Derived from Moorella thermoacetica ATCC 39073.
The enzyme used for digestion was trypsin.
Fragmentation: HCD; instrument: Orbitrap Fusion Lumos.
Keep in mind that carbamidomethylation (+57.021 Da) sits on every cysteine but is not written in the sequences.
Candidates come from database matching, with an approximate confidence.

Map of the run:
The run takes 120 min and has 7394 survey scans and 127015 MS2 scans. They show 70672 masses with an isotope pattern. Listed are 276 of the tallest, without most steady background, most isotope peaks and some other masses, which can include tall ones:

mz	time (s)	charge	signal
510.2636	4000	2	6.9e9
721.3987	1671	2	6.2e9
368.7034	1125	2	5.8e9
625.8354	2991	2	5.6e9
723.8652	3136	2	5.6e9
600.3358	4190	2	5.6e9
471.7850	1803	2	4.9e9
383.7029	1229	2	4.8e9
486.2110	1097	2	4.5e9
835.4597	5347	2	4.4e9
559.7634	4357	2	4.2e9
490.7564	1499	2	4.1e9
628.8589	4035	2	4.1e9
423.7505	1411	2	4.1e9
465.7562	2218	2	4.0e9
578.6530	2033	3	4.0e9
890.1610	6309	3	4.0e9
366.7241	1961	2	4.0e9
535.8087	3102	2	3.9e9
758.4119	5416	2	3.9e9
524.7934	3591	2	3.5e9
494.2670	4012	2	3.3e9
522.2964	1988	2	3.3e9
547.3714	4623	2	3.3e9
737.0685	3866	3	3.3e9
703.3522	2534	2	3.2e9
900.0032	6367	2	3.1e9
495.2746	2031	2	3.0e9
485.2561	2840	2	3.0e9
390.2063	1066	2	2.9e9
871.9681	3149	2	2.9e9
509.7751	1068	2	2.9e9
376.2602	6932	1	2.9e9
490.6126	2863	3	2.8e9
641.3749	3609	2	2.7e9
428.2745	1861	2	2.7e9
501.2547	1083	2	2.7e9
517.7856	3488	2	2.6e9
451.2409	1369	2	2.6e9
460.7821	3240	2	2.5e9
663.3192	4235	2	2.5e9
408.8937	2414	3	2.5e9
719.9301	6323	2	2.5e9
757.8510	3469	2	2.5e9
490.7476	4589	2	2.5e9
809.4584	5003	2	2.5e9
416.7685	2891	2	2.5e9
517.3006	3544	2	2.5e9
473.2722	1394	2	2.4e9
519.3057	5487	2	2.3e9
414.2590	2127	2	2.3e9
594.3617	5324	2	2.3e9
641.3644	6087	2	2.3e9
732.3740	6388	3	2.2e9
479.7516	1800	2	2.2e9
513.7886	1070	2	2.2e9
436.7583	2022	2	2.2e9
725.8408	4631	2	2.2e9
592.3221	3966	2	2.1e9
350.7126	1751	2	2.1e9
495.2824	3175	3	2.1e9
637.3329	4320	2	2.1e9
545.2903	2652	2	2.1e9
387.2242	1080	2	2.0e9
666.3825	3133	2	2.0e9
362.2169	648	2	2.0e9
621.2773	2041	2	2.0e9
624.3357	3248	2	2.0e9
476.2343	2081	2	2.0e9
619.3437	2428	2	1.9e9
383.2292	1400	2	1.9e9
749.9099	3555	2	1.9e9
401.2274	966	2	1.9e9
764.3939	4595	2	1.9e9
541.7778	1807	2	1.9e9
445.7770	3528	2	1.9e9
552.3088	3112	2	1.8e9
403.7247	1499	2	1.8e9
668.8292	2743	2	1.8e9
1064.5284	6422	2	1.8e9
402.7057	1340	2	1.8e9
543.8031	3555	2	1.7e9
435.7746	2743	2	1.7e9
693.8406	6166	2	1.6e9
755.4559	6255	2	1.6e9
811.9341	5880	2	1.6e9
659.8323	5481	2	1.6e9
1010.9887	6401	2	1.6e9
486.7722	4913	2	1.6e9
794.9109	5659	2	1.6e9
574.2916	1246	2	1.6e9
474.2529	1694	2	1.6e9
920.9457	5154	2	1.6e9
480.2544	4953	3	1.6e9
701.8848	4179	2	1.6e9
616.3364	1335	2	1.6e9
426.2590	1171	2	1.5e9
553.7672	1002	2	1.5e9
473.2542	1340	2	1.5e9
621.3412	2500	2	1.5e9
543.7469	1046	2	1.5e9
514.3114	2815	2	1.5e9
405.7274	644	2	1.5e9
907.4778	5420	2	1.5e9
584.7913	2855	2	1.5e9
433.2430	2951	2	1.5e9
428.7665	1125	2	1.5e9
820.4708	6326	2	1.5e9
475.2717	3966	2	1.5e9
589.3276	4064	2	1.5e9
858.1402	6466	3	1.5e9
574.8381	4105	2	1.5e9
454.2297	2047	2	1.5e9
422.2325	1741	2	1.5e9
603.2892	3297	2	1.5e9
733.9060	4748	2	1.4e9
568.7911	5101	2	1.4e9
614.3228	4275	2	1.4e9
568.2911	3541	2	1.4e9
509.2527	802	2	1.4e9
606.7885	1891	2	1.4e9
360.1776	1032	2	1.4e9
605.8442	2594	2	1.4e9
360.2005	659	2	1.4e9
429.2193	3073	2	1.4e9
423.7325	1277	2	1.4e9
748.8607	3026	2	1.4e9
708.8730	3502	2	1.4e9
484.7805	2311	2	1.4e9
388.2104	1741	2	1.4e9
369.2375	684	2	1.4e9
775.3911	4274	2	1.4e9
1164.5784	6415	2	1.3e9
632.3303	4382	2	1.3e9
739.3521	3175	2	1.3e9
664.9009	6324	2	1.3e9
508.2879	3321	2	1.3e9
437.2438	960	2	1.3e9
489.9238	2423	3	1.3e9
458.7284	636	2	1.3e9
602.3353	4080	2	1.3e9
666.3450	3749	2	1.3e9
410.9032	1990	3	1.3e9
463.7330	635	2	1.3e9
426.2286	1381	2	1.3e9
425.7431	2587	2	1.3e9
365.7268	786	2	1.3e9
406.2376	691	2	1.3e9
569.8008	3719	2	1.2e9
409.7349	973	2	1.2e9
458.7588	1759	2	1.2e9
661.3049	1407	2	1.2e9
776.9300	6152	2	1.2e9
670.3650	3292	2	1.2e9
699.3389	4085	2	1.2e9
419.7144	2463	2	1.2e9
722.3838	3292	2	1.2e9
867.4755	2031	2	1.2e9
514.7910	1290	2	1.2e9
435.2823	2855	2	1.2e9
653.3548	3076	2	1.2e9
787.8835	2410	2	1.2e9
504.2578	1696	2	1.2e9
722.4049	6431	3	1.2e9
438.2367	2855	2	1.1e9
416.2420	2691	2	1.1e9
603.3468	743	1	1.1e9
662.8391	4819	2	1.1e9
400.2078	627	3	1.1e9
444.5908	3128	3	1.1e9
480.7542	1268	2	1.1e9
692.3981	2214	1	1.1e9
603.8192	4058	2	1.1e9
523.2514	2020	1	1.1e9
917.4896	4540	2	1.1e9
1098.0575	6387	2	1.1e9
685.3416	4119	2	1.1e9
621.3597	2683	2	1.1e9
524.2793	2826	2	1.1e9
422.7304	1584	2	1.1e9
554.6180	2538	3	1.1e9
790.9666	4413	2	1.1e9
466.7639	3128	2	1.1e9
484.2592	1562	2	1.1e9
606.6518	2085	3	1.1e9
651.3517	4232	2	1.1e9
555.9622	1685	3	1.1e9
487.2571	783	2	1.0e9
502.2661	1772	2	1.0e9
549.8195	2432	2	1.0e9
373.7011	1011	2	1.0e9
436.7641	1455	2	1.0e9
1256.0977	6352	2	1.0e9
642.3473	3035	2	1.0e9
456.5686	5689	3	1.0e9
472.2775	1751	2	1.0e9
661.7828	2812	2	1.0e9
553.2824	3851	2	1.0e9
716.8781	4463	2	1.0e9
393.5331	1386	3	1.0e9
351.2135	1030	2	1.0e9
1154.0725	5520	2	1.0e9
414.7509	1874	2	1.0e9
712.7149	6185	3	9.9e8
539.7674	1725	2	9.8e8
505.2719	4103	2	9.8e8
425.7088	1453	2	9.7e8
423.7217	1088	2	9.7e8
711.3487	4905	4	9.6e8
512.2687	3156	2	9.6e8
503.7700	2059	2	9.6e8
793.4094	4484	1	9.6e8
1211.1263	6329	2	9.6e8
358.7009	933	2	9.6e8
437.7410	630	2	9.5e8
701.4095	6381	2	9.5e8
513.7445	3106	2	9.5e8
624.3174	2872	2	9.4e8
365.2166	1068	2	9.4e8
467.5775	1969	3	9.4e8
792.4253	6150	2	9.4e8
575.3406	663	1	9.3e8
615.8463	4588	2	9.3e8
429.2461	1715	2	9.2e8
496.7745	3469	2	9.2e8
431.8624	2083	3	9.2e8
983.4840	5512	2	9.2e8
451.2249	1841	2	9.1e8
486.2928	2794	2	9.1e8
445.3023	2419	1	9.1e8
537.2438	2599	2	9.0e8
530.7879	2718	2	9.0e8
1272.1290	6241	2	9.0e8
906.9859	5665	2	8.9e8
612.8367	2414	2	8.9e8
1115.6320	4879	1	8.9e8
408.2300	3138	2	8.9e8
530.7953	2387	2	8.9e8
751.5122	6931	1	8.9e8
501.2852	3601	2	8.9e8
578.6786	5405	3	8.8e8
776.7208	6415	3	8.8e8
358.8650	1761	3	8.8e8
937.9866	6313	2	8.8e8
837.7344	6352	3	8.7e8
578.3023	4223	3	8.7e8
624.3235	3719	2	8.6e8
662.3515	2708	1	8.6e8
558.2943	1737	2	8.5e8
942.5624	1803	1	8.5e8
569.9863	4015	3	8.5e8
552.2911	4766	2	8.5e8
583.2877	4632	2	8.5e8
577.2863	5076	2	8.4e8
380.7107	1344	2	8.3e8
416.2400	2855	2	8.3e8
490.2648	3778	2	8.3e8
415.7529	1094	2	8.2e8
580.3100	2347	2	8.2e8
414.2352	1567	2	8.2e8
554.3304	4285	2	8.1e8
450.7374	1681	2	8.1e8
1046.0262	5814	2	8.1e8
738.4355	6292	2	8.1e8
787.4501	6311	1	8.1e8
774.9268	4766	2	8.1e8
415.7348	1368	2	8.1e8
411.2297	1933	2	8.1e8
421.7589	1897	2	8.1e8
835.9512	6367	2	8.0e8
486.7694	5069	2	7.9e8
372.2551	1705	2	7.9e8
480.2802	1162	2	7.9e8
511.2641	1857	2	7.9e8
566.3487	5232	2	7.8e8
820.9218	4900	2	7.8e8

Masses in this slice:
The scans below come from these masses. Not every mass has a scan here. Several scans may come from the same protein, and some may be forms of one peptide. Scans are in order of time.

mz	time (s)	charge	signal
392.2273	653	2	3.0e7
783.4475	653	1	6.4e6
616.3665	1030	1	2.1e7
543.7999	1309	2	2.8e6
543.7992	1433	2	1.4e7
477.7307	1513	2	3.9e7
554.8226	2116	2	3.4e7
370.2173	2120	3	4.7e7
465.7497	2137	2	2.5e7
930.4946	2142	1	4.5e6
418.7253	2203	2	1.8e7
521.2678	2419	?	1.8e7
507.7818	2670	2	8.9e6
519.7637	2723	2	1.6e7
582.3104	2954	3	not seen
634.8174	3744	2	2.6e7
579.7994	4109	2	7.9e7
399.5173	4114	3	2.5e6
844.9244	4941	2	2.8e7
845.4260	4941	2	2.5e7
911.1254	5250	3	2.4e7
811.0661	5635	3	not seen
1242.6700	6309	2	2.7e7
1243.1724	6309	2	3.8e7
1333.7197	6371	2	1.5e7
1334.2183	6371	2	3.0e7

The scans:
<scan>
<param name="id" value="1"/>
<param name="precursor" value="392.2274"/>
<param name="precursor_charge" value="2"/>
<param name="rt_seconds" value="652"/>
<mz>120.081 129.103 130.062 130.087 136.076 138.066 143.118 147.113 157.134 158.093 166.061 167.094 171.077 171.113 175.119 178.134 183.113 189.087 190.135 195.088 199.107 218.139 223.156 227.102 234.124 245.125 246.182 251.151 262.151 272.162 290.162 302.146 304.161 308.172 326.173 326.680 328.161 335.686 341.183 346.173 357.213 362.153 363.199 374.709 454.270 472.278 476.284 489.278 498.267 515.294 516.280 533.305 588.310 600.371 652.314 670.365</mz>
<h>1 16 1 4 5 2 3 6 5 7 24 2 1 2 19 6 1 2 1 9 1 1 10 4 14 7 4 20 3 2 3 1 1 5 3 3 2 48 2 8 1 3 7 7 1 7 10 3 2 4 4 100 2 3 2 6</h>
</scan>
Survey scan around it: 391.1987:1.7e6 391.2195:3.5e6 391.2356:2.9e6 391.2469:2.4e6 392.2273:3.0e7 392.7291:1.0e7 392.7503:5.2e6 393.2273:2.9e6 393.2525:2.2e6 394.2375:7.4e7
Potential peptides: {"IHGITSR": "99%"}
Protein: Phosphate import ATP-binding protein PstB (pstB, Q2RM86)
Fragment assignments:
* 533.31 = y5
* 335.69 = y6^2
* 251.15 = b2
* 175.12 = y1
* 476.28 = y4
* 223.16 = a2
* 195.09 = int HG
* 346.17 = y3-NH3
* 158.09 = y1-NH3
* 363.20 = y3
* 245.13 = y2-NH3
* 670.37 = y6
* 308.17 = b3
* 515.29 = y5-H2O
* 516.28 = y5-NH3
* 143.12 = int GI-CO
* 290.16 = b3-H2O
* 262.15 = y2
* 326.68 = y6-H2O^2
* 171.11 = int GI
* 189.09 = int TS
* 272.16 = int GIT
* 167.09 = int HG-CO
* 171.08 = int TS-H2O

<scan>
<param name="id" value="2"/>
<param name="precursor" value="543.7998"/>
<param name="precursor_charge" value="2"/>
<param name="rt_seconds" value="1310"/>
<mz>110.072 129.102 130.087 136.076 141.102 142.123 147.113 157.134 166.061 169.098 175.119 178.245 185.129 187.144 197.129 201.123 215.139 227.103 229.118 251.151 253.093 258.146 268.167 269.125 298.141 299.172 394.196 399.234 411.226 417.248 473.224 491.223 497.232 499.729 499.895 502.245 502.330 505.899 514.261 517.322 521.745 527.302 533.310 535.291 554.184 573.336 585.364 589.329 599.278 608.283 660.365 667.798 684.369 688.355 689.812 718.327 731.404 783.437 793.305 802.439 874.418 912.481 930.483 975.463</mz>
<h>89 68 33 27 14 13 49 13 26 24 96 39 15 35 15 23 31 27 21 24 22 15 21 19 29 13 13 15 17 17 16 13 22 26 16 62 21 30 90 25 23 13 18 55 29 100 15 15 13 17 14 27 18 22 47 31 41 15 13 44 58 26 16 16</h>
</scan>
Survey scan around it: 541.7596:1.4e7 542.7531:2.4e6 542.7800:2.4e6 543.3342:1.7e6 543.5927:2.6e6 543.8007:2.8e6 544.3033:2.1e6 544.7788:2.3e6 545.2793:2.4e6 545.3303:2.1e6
Potential peptides: {"RELDGIVER": "99%"}
Protein: Phosphate import ATP-binding protein PstB (pstB, Q2RM86)
Fragment assignments:
* 573.34 = y5
* 175.12 = y1
* 514.26 = b4
* 535.29 = p-NH3^2
* 912.48 = b8
* 497.23 = b4-NH3
* 688.36 = y6
* 269.13 = b2-NH3
* 684.37 = b6
* 930.48 = y8
* 399.23 = b3
* 783.44 = b7
Likely co-fragmented peptide: ATLAAASQVGAK/2 at m/z 544.31, with y1 147.11, y6 589.33, y7 660.37, y8 731.40, y9 802.44

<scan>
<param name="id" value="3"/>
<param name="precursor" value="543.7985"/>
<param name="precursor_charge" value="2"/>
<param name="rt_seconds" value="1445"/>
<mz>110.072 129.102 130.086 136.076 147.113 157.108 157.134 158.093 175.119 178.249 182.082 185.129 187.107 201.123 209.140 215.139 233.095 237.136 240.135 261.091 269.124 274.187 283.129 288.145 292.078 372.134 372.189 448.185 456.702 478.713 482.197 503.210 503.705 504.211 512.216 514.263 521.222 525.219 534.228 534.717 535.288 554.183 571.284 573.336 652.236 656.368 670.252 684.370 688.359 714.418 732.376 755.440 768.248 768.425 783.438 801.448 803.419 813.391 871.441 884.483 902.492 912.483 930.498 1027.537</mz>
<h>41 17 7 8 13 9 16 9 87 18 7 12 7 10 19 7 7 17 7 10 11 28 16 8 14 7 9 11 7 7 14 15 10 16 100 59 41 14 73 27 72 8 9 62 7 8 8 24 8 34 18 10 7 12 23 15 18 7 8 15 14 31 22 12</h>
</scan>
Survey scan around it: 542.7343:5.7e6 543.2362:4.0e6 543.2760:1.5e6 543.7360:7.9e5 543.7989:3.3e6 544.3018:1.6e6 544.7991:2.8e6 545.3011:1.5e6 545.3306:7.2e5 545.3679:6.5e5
The same precursor as scan 2, but 2 min later. The peaks in common include that scan's b4, b6, b7, b8, y1, y5, y6 and y8.
Potential peptides: {"RELDGIVER": "99%"}
Protein: Phosphate import ATP-binding protein PstB (pstB, Q2RM86)
Fragment assignments:
* 175.12 = y1
* 535.29 = p-NH3^2
* 573.34 = y5
* 514.26 = b4
* 912.48 = b8
* 684.37 = b6
* 783.44 = b7
* 930.50 = y8
* 884.48 = a8
* 801.45 = y7
* 269.12 = b2-NH3
* 755.44 = a7
* 571.28 = b5
* 157.11 = y1-H2O
* 158.09 = y1-NH3
* 688.36 = y6

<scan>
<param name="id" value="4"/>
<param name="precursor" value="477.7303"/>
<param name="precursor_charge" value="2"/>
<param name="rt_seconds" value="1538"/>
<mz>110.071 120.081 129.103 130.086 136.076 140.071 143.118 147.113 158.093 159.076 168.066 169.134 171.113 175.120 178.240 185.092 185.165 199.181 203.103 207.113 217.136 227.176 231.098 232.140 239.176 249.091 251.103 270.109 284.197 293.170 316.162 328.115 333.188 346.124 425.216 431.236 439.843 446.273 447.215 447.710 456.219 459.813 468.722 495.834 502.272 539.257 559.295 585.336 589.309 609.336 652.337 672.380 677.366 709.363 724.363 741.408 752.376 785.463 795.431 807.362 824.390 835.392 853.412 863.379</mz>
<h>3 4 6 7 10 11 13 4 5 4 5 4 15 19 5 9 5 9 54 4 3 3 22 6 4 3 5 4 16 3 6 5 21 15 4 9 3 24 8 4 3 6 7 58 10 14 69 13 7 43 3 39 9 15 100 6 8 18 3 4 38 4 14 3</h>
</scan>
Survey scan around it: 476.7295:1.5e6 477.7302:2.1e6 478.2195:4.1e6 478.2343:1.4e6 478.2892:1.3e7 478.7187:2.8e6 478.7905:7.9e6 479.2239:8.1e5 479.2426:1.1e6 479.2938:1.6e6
Potential peptides: {"TEDYITGR": "99%"}
Protein: Phosphate import ATP-binding protein PstB (pstB, Q2RM86)
Fragment assignments:
* 724.36 = y6
* 203.10 = a2
* 609.34 = y5
* 446.27 = y4
* 231.10 = b2
* 333.19 = y3
* 175.12 = y1
* 346.12 = b3
* 853.41 = y7
* 136.08 = immonium Y
* 468.72 = p-H2O^2
* 232.14 = y2
* 316.16 = y3-NH3
* 158.09 = y1-NH3
* 328.12 = b3-H2O
* 835.39 = y7-H2O
* 159.08 = int TG
Likely co-fragmented peptide: AVILGAGGAAR/2 at m/z 478.29, with b2 171.11, b3 284.20, y5 431.24, y6 502.27, y7 559.30, y8 672.38, y9 785.46

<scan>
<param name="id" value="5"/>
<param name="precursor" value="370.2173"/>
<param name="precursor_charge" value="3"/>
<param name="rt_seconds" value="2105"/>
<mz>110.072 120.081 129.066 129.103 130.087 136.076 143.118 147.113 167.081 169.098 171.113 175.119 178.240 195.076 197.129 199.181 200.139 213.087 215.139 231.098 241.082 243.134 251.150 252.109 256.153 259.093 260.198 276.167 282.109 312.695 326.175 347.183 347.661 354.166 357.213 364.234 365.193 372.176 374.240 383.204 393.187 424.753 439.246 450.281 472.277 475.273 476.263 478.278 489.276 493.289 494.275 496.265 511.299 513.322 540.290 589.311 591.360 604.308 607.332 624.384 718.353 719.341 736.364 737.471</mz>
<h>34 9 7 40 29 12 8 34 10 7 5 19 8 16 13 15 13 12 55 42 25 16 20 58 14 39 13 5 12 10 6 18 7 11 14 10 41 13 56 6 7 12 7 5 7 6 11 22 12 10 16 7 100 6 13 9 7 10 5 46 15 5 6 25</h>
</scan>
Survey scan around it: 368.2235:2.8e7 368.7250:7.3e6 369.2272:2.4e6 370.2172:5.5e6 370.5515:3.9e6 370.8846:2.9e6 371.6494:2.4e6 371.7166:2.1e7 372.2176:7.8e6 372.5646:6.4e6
Potential peptides: {"IEELIHNLK": "99%"}
Protein: Phosphate import ATP-binding protein PstB (pstB, Q2RM86)
Fragment assignments:
* 511.30 = y4
* 252.11 = int HN
* 374.24 = y3
* 215.14 = a2
* 624.38 = y5
* 231.10 = int EE-CO
* 365.19 = int IHN
* 129.10 = y1-H2O
* 259.09 = int EE
* 147.11 = y1
* 110.07 = immonium H
* 130.09 = y1-NH3
* 737.47 = y6
* 241.08 = int EE-H2O
* 478.28 = int LIHN
* 251.15 = int IH
* 494.28 = y4-NH3
* 243.13 = b2
* 256.15 = y4^2
* 357.21 = y3-NH3
* 372.18 = b3
* 260.20 = y2
* 489.28 = y8-H2O^2
* 424.75 = y7-H2O^2
* 354.17 = b3-H2O
* 364.23 = int LIH
* 312.70 = y5^2
* 493.29 = y4-H2O

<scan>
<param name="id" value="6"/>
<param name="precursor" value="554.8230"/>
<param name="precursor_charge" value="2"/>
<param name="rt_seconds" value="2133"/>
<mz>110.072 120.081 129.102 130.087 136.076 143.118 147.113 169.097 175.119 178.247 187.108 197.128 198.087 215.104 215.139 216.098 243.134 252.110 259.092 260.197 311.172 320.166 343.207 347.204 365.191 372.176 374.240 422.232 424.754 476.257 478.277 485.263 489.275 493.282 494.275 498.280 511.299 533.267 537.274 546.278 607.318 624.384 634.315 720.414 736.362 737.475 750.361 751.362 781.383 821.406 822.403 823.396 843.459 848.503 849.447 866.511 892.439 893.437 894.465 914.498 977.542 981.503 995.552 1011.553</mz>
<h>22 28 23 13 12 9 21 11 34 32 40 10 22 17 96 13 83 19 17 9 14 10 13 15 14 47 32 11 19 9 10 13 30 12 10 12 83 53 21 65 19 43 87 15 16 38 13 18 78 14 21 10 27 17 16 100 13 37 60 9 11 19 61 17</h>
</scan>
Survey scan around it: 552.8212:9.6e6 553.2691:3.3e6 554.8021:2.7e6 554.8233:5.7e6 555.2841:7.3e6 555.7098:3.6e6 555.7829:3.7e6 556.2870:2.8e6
Same neutral mass as scan 5, at another charge and at about the same time. Recurring here: that scan's b2, b3, y1, y2, y3, y4 and y5.
Potential peptides: {"IEELIHNLK": "99%"}
Protein: Phosphate import ATP-binding protein PstB (pstB, Q2RM86)
Fragment assignments:
* 866.51 = y7
* 215.14 = a2
* 243.13 = b2
* 511.30 = y4
* 995.55 = y8
* 372.18 = b3
* 624.38 = y5
* 374.24 = y3
* 489.28 = y8-H2O^2
* 129.10 = y1-H2O
* 110.07 = immonium H
* 147.11 = y1
* 252.11 = int HN
* 424.75 = y7-H2O^2
* 848.50 = y7-H2O
* 259.09 = int EE
* 849.45 = b7
* 365.19 = int IHN
* 130.09 = y1-NH3
* 485.26 = b4
* 498.28 = y8^2
* 977.54 = y8-H2O
* 478.28 = int LIHN
* 494.28 = y4-NH3
* 260.20 = y2
Likely co-fragmented peptide: QSLFTGEATR/2 at m/z 555.28, with y1 175.12, b2 216.10, y3 347.20, y5 533.27, b6 634.32, y7 781.38, y8 894.47, y9 981.50

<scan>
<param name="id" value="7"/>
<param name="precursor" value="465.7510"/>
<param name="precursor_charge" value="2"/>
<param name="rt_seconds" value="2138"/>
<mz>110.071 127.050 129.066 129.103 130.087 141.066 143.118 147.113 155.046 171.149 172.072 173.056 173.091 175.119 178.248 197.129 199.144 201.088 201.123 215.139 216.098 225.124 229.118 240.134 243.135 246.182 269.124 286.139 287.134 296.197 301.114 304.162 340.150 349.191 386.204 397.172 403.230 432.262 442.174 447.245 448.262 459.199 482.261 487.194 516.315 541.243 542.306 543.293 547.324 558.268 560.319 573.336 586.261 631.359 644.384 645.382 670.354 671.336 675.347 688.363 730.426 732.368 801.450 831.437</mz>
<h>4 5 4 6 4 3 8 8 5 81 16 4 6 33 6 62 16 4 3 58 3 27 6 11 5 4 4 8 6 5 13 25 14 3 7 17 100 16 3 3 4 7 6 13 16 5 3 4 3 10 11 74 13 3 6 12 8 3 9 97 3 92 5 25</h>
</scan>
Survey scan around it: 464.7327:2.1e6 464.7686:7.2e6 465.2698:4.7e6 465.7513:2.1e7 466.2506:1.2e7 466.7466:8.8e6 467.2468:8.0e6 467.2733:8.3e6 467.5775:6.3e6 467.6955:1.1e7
Relative to scan 3, this peptide measures about 156.10 Da lighter. Shared peaks include scan 3's y1, y5, y6 and y7.
Potential peptides: {"ELDGIVER": "99%"}
Protein: Phosphate import ATP-binding protein PstB (pstB, Q2RM86)
Fragment assignments:
* 403.23 = y3
* 688.36 = y6
* 573.34 = y5
* 215.14 = a2
* 175.12 = y1
* 225.12 = b2-H2O
* 304.16 = y2
* 397.17 = b4-H2O
* 516.32 = y4
* 340.15 = b3-H2O
* 286.14 = int LDG
* 670.35 = y6-H2O
* 386.20 = y3-NH3
* 287.13 = y2-NH3
* 229.12 = int LD
* 801.45 = y7
* 243.14 = b2
* 173.06 = int DG
* 671.34 = y6-NH3
* 201.12 = int LD-CO
Likely co-fragmented peptide: VVGDQWVK/2 at m/z 465.76, with y1 147.11, b2 199.14, y2 246.18, y3 432.26, y4 560.32, y5 675.35, y6 732.37, y7 831.44

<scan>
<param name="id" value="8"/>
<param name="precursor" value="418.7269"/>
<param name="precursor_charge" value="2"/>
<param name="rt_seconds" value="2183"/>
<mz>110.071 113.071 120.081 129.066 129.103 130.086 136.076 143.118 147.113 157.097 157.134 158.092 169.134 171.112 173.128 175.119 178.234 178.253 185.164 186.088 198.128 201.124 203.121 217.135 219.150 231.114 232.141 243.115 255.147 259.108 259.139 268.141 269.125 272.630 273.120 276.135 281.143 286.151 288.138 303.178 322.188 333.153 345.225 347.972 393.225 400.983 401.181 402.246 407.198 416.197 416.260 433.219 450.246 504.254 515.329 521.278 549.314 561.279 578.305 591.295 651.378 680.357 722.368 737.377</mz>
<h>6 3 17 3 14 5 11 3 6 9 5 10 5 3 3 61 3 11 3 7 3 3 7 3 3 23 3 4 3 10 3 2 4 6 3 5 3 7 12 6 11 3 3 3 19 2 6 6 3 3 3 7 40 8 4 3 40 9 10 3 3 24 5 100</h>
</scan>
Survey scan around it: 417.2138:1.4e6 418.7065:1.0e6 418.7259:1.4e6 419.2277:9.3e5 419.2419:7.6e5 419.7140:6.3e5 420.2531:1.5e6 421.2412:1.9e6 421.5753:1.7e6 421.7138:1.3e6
Potential peptides: {"VGMVFQR": "99%"}
Protein: Phosphate import ATP-binding protein PstB (pstB, Q2RM86)
Fragment assignments:
* 737.38 = y6
* 175.12 = y1
* 549.31 = y4
* 450.25 = y3
* 680.36 = y5
* 120.08 = immonium F
* 129.10 = a2
* 288.14 = b3
* 158.09 = y1-NH3
* 157.10 = b2
* 286.15 = y2-NH3
* 433.22 = y3-NH3
* 303.18 = y2
* 276.14 = int FQ

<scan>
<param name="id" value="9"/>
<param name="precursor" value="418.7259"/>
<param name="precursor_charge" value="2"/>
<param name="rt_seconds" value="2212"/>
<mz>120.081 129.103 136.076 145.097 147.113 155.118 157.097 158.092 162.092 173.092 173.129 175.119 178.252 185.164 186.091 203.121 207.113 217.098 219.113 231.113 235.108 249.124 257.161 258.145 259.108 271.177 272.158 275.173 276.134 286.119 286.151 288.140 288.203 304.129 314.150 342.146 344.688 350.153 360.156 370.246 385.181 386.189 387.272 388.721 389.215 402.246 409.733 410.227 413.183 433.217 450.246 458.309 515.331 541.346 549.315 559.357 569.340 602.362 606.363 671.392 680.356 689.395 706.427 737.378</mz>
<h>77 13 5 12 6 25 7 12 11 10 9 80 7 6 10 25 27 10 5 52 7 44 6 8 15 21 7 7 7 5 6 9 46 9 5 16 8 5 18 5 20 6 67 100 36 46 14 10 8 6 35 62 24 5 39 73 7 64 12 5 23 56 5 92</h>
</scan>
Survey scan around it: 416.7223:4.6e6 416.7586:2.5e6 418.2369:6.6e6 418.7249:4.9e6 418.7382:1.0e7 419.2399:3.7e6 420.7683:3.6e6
The same precursor as scan 8 and at about the same time. The peaks in common include scan 8's b2, b3, y1, y3, y4, y5 and y6.
Potential peptides: {"VGMVFQR": "98%"}
Protein: Phosphate import ATP-binding protein PstB (pstB, Q2RM86)
Fragment assignments:
* 737.38 = y6
* 175.12 = y1
* 120.08 = immonium F
* 549.32 = y4
* 450.25 = y3
* 680.36 = y5
* 129.10 = a2
* 158.09 = y1-NH3
* 288.14 = b3
* 157.10 = b2
* 433.22 = y3-NH3
* 286.15 = y2-NH3

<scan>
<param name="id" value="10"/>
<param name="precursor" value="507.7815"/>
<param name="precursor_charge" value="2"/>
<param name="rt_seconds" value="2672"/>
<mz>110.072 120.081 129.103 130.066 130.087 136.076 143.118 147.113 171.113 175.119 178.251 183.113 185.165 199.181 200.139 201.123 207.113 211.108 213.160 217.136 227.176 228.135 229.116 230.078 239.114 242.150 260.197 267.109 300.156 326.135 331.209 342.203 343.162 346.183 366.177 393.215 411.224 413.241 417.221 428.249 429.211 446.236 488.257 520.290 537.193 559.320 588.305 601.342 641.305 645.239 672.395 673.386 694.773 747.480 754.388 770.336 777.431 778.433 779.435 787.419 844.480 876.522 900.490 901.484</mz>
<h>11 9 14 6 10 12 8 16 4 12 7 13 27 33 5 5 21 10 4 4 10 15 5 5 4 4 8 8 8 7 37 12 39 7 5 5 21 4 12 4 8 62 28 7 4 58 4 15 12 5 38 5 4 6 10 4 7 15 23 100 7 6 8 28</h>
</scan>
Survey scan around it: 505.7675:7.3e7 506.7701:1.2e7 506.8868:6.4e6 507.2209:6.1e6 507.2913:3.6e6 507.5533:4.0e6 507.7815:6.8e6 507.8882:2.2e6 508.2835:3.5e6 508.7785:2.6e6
Potential peptides: {"LNDLIDGVR": "99%"}
Protein: Phosphate import ATP-binding protein PstB (pstB, Q2RM86)
Fragment assignments:
* 446.24 = y4
* 559.32 = y5
* 343.16 = b3
* 331.21 = y3
* 228.14 = b2
* 175.12 = y1
* 211.11 = b2-NH3
* 429.21 = y4-NH3
* 326.14 = b3-NH3
* 230.08 = int ND
* 201.12 = int DL-CO
* 229.12 = int DL
* 200.14 = a2
Likely co-fragmented peptide: LLDALAAGNR/2 at m/z 507.29, with b2 227.18, b3 342.20, y3 346.18, b4 413.24, y4 417.22, y5 488.26, y6 601.34, y9 900.49

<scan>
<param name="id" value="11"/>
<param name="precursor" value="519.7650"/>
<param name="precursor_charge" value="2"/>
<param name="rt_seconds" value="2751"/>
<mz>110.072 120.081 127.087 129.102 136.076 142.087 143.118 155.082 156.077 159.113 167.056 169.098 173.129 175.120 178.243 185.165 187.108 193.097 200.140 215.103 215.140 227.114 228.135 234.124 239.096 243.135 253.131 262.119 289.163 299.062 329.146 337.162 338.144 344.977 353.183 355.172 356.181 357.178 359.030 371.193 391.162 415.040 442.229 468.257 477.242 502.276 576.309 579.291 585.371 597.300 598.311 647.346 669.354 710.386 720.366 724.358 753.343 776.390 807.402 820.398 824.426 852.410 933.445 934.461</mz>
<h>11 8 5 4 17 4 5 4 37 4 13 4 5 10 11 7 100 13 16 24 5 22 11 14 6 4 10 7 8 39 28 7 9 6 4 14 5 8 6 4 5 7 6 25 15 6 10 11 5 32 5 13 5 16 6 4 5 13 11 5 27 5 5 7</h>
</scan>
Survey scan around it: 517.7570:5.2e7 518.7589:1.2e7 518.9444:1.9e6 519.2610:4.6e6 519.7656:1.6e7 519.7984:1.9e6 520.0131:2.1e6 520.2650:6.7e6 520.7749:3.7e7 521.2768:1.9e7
Potential peptides: {"DVNLEIQAH": "99%"}
Protein: Phosphate import ATP-binding protein PstB (pstB, Q2RM86)
Fragment assignments:
* 187.11 = a2
* 156.08 = y1
* 597.30 = y5
* 329.15 = b3
* 824.43 = y7
* 468.26 = y4
* 215.10 = b2
* 227.11 = y2
* 710.39 = y6
* 200.14 = int NL-CO
* 355.17 = y3
* 807.40 = y7-NH3
* 110.07 = immonium H
* 579.29 = y5-H2O
* 228.14 = int NL
* 338.14 = y3-NH3
* 357.18 = int NLE
* 337.16 = y3-H2O
* 442.23 = b4
* 215.14 = int LE-CO
* 371.19 = int EIQ
* 353.18 = int EIQ-H2O
* 243.14 = int LE

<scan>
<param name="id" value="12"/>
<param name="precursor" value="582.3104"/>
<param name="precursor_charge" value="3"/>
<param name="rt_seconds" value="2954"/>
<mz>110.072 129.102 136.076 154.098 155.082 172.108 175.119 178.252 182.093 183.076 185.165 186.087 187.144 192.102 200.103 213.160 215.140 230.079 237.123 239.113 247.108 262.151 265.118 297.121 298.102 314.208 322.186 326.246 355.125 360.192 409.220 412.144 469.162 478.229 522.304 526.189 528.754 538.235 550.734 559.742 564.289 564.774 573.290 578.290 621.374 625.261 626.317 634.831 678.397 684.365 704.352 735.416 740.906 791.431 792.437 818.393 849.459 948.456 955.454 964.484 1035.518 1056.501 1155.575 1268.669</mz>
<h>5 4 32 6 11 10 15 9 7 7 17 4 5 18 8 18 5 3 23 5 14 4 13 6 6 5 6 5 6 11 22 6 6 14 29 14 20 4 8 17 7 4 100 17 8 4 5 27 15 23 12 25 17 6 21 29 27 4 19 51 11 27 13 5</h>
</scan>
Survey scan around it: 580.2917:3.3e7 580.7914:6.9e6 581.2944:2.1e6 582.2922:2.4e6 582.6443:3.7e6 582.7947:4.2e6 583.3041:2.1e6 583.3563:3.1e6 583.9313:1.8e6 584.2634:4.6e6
Potential peptides: {"YTIVIVTHNMQQAAR": "99%"}
Protein: Phosphate import ATP-binding protein PstB (pstB, Q2RM86)
Fragment assignments:
* 136.08 = immonium Y
* 818.39 = y7
* 1056.50 = y9
* 634.83 = y11^2
* 237.12 = a2
* 684.37 = y12^2
* 528.75 = y9^2
* 955.45 = y8
* 740.91 = y13^2
* 578.29 = y10^2
* 175.12 = y1
* 478.23 = y8^2
* 247.11 = b2-H2O
* 1155.58 = y10
* 265.12 = b2
* 704.35 = y6
* 360.19 = b3-H2O
* 791.43 = y14^2
* 314.21 = int TIV
* 626.32 = y11-NH3^2
* 110.07 = immonium H
* 326.25 = int IVI
Likely co-fragmented peptide: QADGGGGVLSFR/2 at m/z 582.29, with b2 200.10, y2 322.19, y3 409.22, y4 522.30, y5 621.37, y6 678.40, y7 735.42, y8 792.44, y9 849.46, y10 964.48, y11 1035.52

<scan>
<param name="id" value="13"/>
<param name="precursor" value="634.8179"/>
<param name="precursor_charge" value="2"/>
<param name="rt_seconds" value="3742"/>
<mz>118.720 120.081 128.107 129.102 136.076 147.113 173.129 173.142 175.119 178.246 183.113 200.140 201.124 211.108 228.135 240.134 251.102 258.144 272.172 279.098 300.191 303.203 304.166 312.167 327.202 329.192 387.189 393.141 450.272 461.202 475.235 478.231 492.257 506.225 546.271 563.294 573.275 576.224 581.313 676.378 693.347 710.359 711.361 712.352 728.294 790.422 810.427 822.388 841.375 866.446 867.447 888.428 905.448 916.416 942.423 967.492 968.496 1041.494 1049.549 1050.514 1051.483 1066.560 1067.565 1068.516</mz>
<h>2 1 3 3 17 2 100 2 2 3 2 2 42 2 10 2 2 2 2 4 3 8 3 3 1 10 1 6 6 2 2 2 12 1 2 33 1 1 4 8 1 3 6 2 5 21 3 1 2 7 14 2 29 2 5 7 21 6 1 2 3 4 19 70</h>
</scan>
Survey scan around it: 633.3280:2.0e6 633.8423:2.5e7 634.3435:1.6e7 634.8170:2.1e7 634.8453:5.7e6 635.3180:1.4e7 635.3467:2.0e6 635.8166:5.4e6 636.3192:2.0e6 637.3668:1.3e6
Potential peptides: {"SIYDNIAYGPR": "99%"}
Protein: Phosphate import ATP-binding protein PstB (pstB, Q2RM86)
Fragment assignments:
* 173.13 = a2
* 1068.52 = y9
* 201.12 = b2
* 563.29 = y5
* 905.45 = y8
* 790.42 = y7
* 136.08 = immonium Y
* 492.26 = y4
* 228.14 = int NI
* 329.19 = y3
* 676.38 = y6
* 393.14 = int YDN
* 279.10 = int YD
* 1051.48 = y9-NH3
* 312.17 = y3-NH3
* 272.17 = y2
* 200.14 = int NI-CO
* 251.10 = int YD-CO
* 475.24 = y4-NH3
* 175.12 = y1
* 888.43 = y8-NH3
* 461.20 = b4-H2O
* 183.11 = b2-H2O
* 546.27 = y5-NH3
* 506.23 = int IYDN

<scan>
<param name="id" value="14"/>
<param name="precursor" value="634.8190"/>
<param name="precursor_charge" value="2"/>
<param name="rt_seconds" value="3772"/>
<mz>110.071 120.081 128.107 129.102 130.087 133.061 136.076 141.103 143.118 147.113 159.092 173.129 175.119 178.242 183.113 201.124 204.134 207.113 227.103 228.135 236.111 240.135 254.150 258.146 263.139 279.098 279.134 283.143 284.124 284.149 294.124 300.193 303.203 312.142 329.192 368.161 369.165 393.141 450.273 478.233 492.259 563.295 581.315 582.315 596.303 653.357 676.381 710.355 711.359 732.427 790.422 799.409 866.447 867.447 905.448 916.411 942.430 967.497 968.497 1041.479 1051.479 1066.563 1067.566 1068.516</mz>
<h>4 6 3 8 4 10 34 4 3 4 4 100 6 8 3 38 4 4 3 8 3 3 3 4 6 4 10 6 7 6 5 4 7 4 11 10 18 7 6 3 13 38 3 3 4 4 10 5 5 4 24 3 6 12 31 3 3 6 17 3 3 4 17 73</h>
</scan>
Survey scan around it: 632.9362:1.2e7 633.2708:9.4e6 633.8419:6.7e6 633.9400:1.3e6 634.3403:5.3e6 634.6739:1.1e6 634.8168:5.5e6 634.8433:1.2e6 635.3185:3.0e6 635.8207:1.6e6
Same precursor as scan 13. Shared peaks include that scan's y1, y3, y4, y5, y6, y7, y8 and y9.
Potential peptides: {"SIYDNIAYGPR": "99%"}
Protein: Phosphate import ATP-binding protein PstB (pstB, Q2RM86)
Fragment assignments:
* 173.13 = a2
* 1068.52 = y9
* 201.12 = b2
* 563.30 = y5
* 136.08 = immonium Y
* 905.45 = y8
* 790.42 = y7
* 492.26 = y4
* 329.19 = y3
* 676.38 = y6
* 228.14 = int NI
* 393.14 = int YDN
* 175.12 = y1
* 279.10 = int YD
* 183.11 = b2-H2O
* 1051.48 = y9-NH3

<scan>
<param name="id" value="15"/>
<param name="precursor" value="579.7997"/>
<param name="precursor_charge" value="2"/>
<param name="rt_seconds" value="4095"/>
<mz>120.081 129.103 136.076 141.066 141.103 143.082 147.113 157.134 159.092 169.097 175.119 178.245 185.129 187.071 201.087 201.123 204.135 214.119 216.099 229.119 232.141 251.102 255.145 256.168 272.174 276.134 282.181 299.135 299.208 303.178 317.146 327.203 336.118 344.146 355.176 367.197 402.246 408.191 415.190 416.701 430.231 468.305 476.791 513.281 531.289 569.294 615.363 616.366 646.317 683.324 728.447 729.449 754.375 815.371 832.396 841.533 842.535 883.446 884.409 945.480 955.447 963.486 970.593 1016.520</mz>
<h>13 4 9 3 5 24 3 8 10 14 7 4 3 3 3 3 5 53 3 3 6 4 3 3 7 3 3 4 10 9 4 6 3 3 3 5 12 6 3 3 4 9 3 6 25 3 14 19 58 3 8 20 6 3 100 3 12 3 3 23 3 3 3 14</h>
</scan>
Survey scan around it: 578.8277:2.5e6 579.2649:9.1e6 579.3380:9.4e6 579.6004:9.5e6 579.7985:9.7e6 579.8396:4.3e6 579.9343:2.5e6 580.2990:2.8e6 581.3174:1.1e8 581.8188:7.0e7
Potential peptides: {"AAALWDEVAGR": "99%"}
Protein: Phosphate import ATP-binding protein PstB (pstB, Q2RM86)
Fragment assignments:
* 832.40 = y7
* 646.32 = y6
* 214.12 = b3
* 531.29 = y5
* 143.08 = b2
* 945.48 = y8
* 1016.52 = y9
* 402.25 = y4
* 159.09 = immonium W
* 299.21 = a4
* 303.18 = y3
* 157.13 = int AL-CO
* 175.12 = y1
* 327.20 = b4
* 408.19 = y7-NH3^2
* 513.28 = b5
* 232.14 = y2
* 256.17 = int AAL
* 344.15 = int DEV
* 201.12 = int EV-CO
* 416.70 = y7^2
* 185.13 = int AL
* 229.12 = int EV
* 815.37 = y7-NH3
Likely co-fragmented peptide: TSQLIFPVPR/2 at m/z 579.34, with y2 272.17, b3 317.15, b4 430.23, y5 615.36, y6 728.45, y7 841.53

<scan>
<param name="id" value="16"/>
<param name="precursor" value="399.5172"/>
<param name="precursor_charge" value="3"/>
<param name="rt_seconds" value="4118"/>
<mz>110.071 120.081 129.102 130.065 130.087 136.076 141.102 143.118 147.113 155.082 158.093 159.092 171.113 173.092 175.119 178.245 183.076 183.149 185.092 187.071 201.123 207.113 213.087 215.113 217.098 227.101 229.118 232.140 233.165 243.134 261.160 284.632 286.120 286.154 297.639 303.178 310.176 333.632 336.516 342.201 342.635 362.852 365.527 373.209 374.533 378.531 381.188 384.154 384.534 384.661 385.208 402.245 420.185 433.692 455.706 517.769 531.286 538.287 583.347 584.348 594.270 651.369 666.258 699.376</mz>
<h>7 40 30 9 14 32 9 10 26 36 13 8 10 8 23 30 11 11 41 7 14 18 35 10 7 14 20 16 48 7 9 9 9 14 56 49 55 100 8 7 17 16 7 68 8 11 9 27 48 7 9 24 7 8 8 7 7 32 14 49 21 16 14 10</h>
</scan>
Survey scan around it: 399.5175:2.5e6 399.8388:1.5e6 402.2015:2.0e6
Compared with scan 15, the neutral mass is about 37.94 Da heavier. Recurring here: that scan's y1, y2, y3, y4 and y5.
Potential peptides: {"AAALWDEVAGR plus a calcium ion in place of two protons (+37.947 Da), site not determined": "90%"}
Protein: Phosphate import ATP-binding protein PstB (pstB, Q2RM86)
Fragment assignments:
* 333.63 = y6-H2O^2
* 303.18 = y3
* 402.25 = y4
* 175.12 = y1
* 342.64 = y6^2
* 232.14 = y2
* 666.26 = b6
* 286.15 = y3-NH3
* 158.09 = y1-NH3
* 215.11 = y2-NH3
* 159.09 = immonium W
* 531.29 = y5

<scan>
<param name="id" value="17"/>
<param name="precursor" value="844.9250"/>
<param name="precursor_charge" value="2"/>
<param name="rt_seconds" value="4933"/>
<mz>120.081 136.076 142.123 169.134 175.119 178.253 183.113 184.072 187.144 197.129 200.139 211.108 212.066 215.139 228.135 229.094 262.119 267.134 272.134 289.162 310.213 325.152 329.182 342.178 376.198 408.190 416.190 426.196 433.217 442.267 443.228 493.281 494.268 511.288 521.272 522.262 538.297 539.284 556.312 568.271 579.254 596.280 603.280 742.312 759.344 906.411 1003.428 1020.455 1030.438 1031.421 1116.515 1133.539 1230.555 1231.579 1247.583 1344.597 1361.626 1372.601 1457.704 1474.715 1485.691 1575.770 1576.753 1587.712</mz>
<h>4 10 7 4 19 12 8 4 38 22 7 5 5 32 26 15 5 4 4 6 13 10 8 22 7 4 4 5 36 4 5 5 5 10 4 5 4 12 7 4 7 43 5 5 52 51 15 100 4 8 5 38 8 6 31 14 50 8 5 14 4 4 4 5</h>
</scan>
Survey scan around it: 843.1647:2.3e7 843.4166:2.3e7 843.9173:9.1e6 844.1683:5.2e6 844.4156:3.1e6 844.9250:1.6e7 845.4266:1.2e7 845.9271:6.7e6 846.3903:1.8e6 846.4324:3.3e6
Potential peptides: {"ITINNLNFYYGSNR": "99%"}
Protein: Phosphate import ATP-binding protein PstB (pstB, Q2RM86)
Fragment assignments:
* 1020.46 = y8
* 759.34 = y6
* 906.41 = y7
* 1361.63 = y11
* 596.28 = y5
* 1133.54 = y9
* 187.14 = a2
* 433.22 = y4
* 215.14 = b2
* 1247.58 = y10
* 228.14 = int IN
* 342.18 = int INN
* 197.13 = b2-H2O
* 175.12 = y1
* 1003.43 = y8-NH3
* 229.09 = int NN
* 1344.60 = y11-NH3
* 1474.72 = y12
* 310.21 = b3-H2O
* 539.28 = b5-NH3
* 136.08 = immonium Y
* 1230.56 = y10-NH3
* 329.18 = int TIN
* 556.31 = b5
* 200.14 = int IN-CO
* 376.20 = y3
* 579.25 = y5-NH3
* 289.16 = y2
* 742.31 = y6-NH3
* 1116.52 = y9-NH3
* 262.12 = int NF
* 443.23 = int TINN
* 416.19 = y4-NH3
* 120.08 = immonium F
* 538.30 = b5-H2O
* 272.13 = y2-NH3
* 442.27 = b4
* 1575.77 = y13

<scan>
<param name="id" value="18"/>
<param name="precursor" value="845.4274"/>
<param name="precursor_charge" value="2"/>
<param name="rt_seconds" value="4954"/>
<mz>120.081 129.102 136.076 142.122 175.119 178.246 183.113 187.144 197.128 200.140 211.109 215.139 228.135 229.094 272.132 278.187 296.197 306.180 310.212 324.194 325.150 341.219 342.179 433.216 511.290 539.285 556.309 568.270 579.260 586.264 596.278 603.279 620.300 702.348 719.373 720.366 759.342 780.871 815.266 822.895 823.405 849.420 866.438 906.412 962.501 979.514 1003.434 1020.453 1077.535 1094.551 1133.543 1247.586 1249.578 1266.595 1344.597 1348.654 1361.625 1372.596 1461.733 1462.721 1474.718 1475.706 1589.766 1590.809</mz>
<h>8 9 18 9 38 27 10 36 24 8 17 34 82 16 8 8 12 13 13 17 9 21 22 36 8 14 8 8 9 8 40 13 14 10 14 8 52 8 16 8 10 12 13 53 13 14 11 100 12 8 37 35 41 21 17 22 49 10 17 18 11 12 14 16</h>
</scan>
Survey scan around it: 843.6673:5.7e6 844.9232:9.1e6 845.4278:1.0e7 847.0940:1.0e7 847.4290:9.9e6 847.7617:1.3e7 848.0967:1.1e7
Potential peptides: {"ITINNLNFYYGSNR as its M+1 isotope": "99%"}
Protein: Phosphate import ATP-binding protein PstB (pstB, Q2RM86)
Fragment assignments:
* 1020.45 = y8
* 228.14 = int IN
* 906.41 = y7
* 759.34 = y6
* 1361.63 = y11
* 596.28 = y5
* 175.12 = y1
* 1133.54 = y9
* 433.22 = y4
* 187.14 = a2
* 1247.59 = y10
* 215.14 = b2
* 197.13 = b2-H2O
* 342.18 = int INN
* 136.08 = immonium Y
* 1344.60 = y11-NH3
* 229.09 = int NN
* 539.29 = b5-NH3
* 310.21 = b3-H2O
* 1474.72 = y12
* 1003.43 = y8-NH3
* 556.31 = b5
* 120.08 = immonium F
* 200.14 = int IN-CO
* 272.13 = y2-NH3

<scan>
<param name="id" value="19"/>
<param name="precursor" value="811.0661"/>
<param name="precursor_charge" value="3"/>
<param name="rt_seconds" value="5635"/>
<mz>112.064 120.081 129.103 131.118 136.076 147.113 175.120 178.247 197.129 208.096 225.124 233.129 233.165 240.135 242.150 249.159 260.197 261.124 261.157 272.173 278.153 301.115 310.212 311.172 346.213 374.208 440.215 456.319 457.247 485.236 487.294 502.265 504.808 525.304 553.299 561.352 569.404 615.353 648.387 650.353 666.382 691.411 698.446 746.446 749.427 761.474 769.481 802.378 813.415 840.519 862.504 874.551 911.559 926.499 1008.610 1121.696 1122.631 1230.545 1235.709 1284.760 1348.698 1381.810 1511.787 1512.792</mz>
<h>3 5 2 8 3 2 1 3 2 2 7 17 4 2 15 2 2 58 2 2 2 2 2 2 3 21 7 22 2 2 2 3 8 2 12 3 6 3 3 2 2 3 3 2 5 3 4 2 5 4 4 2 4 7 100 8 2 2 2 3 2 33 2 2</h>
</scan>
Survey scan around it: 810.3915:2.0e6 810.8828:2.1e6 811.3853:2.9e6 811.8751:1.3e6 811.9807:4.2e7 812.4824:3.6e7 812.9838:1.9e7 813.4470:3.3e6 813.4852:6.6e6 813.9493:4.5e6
Potential peptides: {"FLNGEMVEYDETEIIFTKPR": "85%"}
Protein: Phosphate import ATP-binding protein PstB (pstB, Q2RM86)
Fragment assignments:
* 120.08 = immonium F
* 233.17 = a2
* 648.39 = y5
* 136.08 = immonium Y
* 761.47 = y6
* 874.55 = y7
* 1348.70 = y11
* 261.16 = b2
* 1512.79 = y12 13C
* 1511.79 = y12
* 272.17 = y2
* 175.12 = y1

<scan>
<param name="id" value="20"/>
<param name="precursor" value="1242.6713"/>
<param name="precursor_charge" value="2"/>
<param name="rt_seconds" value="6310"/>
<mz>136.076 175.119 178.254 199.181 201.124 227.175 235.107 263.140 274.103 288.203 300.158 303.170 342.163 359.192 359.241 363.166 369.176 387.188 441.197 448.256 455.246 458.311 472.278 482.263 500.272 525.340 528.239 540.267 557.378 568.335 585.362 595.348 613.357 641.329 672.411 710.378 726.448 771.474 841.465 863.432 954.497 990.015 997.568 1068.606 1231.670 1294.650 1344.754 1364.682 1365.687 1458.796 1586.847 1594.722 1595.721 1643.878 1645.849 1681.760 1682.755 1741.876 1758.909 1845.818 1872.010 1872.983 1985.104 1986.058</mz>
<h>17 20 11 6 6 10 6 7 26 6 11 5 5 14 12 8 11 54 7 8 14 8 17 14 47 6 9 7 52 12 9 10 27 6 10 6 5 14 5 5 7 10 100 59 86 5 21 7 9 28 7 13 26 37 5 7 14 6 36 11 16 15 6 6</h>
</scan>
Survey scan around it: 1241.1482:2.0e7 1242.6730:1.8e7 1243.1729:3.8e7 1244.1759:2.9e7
Potential peptides: {"ISGEILLDGQNIYAPEVDVVALR": "99%"}
Protein: Phosphate import ATP-binding protein PstB (pstB, Q2RM86)
Fragment assignments:
* 997.57 = y9
* 1231.67 = y11
* 1068.61 = y10
* 387.19 = b4
* 557.38 = y5
* 500.27 = b5
* 1643.88 = y15
* 1758.91 = y16
* 1458.80 = y13
* 613.36 = b6
* 274.10 = int SGE
* 1344.75 = y12
* 175.12 = y1
* 136.08 = immonium Y
* 472.28 = a5
* 359.19 = a4
* 771.47 = y7
* 482.26 = b5-H2O
* 359.24 = y3
* 300.16 = int GEI
* 369.18 = b4-H2O
* 227.18 = int IL
* 672.41 = y6
* 595.35 = b6-H2O
* 585.36 = a6
* 458.31 = y4
* 1586.85 = y14
* 540.27 = int PEVDV
* 441.20 = int PEVD
* 1741.88 = y16-NH3
* 199.18 = int IL-CO
* 288.20 = y2
* 235.11 = int YA
* 201.12 = b2
* 841.47 = b8
* 726.45 = b7

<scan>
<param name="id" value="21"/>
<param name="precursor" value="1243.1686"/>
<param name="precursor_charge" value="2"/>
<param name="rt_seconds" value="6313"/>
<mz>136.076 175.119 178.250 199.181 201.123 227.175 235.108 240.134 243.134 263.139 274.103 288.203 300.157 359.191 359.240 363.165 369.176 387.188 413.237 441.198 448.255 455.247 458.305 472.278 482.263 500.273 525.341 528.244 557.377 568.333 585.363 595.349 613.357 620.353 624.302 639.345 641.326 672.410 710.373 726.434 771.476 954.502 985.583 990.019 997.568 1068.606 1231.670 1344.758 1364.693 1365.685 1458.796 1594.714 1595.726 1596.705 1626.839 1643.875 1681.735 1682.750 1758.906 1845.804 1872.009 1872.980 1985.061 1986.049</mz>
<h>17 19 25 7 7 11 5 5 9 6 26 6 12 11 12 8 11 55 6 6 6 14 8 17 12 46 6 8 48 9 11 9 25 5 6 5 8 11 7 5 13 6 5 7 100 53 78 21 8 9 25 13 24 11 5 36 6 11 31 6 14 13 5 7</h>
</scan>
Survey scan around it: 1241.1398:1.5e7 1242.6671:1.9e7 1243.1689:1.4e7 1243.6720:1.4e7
Potential peptides: {"ISGEILLDGQNIYAPEVDVVALR as its M+1 isotope": "99%"}
Protein: Phosphate import ATP-binding protein PstB (pstB, Q2RM86)
Fragment assignments:
* 997.57 = y9
* 1231.67 = y11
* 387.19 = b4
* 1068.61 = y10
* 557.38 = y5
* 500.27 = b5
* 1643.88 = y15
* 1758.91 = y16
* 274.10 = int SGE
* 1458.80 = y13
* 613.36 = b6
* 1344.76 = y12
* 175.12 = y1
* 472.28 = a5
* 136.08 = immonium Y
* 771.48 = y7
* 359.24 = y3
* 482.26 = b5-H2O
* 300.16 = int GEI
* 672.41 = y6
* 585.36 = a6
* 227.18 = int IL
* 359.19 = a4
* 369.18 = b4-H2O
* 595.35 = b6-H2O
* 243.13 = int EI
* 458.31 = y4
* 199.18 = int IL-CO
* 1986.05 = y18 13C
* 201.12 = b2
* 288.20 = y2
* 441.20 = int PEVD
* 413.24 = int GEIL
* 235.11 = int YA
* 726.43 = b7
* 1985.06 = y18
* 1626.84 = y15-NH3
* 240.13 = b3-H2O

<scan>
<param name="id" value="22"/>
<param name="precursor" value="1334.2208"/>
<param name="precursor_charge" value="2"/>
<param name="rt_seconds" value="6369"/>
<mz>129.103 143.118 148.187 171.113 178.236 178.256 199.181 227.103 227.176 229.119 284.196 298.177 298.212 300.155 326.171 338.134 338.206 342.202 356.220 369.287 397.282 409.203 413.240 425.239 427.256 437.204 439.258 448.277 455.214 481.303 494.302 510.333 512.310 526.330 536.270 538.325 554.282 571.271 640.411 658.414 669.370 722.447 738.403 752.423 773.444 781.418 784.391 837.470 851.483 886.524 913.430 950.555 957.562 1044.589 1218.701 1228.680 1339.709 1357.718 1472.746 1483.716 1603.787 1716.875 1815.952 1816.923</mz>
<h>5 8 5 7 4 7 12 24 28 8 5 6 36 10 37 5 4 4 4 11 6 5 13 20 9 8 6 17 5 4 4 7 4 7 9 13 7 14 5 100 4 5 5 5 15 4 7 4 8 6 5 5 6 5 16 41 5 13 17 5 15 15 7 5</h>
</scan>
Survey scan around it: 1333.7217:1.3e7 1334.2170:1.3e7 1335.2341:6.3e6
Potential peptides: {"LLAVEPEVVLMDEPSSALDPISTLK as its M+1 isotope": "99%"}
Protein: Phosphate import ATP-binding protein PstB (pstB, Q2RM86)
Fragment assignments:
* 658.41 = y6
* 1228.68 = y12
* 326.17 = int VEP
* 298.21 = b3
* 227.18 = b2
* 227.10 = int EP
* 425.24 = int PEVV
* 1472.75 = y14
* 448.28 = y4
* 1603.79 = y15
* 1716.88 = y16
* 773.44 = y7
* 571.27 = int PSSALD
* 413.24 = int LAVE
* 538.33 = int PEVVL
* 1357.72 = y13
* 199.18 = a2
* 369.29 = a4
* 300.16 = int AVE
* 143.12 = int AV-CO
* 229.12 = int VE
* 851.48 = b8
* 1815.95 = y17
* 526.33 = b5
* 171.11 = int AV
* 957.56 = y9
* 439.26 = int LDPI
* 886.52 = y8
* 397.28 = b4
* 298.18 = int PIS
* 640.41 = y6-H2O
* 284.20 = int LAV
* 455.21 = int VEPE
* 752.42 = b7
* 1339.71 = y13-H2O
* 950.56 = b9
* 129.10 = y1-H2O
* 1044.59 = y10
* 512.31 = int PISTL

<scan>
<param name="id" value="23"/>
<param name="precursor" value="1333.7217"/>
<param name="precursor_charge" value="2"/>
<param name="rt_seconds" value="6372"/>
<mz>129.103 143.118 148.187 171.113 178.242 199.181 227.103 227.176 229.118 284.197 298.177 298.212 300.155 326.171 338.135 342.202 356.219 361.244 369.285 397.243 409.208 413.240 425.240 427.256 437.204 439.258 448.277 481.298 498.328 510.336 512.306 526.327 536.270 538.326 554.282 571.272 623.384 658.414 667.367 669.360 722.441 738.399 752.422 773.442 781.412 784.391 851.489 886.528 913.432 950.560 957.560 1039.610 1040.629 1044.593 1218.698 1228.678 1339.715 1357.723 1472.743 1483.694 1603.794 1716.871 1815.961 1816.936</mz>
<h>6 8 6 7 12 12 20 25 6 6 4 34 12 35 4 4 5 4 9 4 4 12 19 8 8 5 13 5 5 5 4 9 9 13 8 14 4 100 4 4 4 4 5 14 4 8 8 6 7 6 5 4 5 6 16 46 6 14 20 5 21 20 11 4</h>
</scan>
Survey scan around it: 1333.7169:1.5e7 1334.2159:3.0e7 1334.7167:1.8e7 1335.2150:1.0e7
Potential peptides: {"LLAVEPEVVLMDEPSSALDPISTLK": "99%"}
Protein: Phosphate import ATP-binding protein PstB (pstB, Q2RM86)
Fragment assignments:
* 658.41 = y6
* 1228.68 = y12
* 326.17 = int VEP
* 298.21 = b3
* 227.18 = b2
* 1603.79 = y15
* 1716.87 = y16
* 227.10 = int EP
* 1472.74 = y14
* 425.24 = int PEVV
* 773.44 = y7
* 1357.72 = y13
* 571.27 = int PSSALD
* 538.33 = int PEVVL
* 448.28 = y4
* 413.24 = int LAVE
* 300.16 = int AVE
* 199.18 = a2
* 1815.96 = y17
* 526.33 = b5
* 851.49 = b8
* 143.12 = int AV-CO
* 171.11 = int AV
* 1044.59 = y10
* 950.56 = b9
* 229.12 = int VE
* 1339.72 = y13-H2O
* 886.53 = y8
* 129.10 = y1-H2O
* 284.20 = int LAV
* 957.56 = y9
* 439.26 = int LDPI
* 752.42 = b7
* 498.33 = a5
* 623.38 = b6
* 298.18 = int PIS
* 361.24 = y3
* 512.31 = int PISTL

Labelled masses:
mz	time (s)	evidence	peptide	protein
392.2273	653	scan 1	IHGITSR	pstB
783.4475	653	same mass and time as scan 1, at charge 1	IHGITSR	pstB
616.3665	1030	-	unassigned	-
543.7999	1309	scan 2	RELDGIVER	pstB
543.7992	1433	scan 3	RELDGIVER	pstB
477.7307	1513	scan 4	TEDYITGR	pstB
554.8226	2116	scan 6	IEELIHNLK	pstB
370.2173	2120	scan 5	IEELIHNLK	pstB
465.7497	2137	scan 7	ELDGIVER	pstB
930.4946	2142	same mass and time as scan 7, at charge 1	ELDGIVER	pstB
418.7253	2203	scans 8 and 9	VGMVFQR	pstB
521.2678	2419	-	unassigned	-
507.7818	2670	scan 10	LNDLIDGVR	pstB
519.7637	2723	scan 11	DVNLEIQAH	pstB
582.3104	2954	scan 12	YTIVIVTHNMQQAAR	pstB
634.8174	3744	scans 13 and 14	SIYDNIAYGPR	pstB
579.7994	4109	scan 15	AAALWDEVAGR	pstB
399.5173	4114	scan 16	AAALWDEVAGR with a calcium ion in place of two protons (+37.947 Da) (unlocalised)	pstB
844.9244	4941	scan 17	ITINNLNFYYGSNR	pstB
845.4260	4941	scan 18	ITINNLNFYYGSNR as its M+1 isotope	pstB
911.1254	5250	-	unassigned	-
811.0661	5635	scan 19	FLNGEMVEYDETEIIFTKPR	pstB
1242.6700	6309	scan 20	ISGEILLDGQNIYAPEVDVVALR	pstB
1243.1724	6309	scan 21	ISGEILLDGQNIYAPEVDVVALR as its M+1 isotope	pstB
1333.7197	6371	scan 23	LLAVEPEVVLMDEPSSALDPISTLK	pstB
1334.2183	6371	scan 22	LLAVEPEVVLMDEPSSALDPISTLK as its M+1 isotope	pstB

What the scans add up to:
- Scans 1, 2, 3, 4, 5, 6, 7, 8, 9, 10, 11, 12, 13, 14, 15, 16, 17, 18, 19, 20, 21, 22 and 23: 15 peptides of Phosphate import ATP-binding protein PstB (pstB, Q2RM86). These scans cover residues 6-19, 23-31, 54-85, 88-94, 101-127, 131-141, 162-195, 198-212, 220-239 and 243-250 of its 252 residues.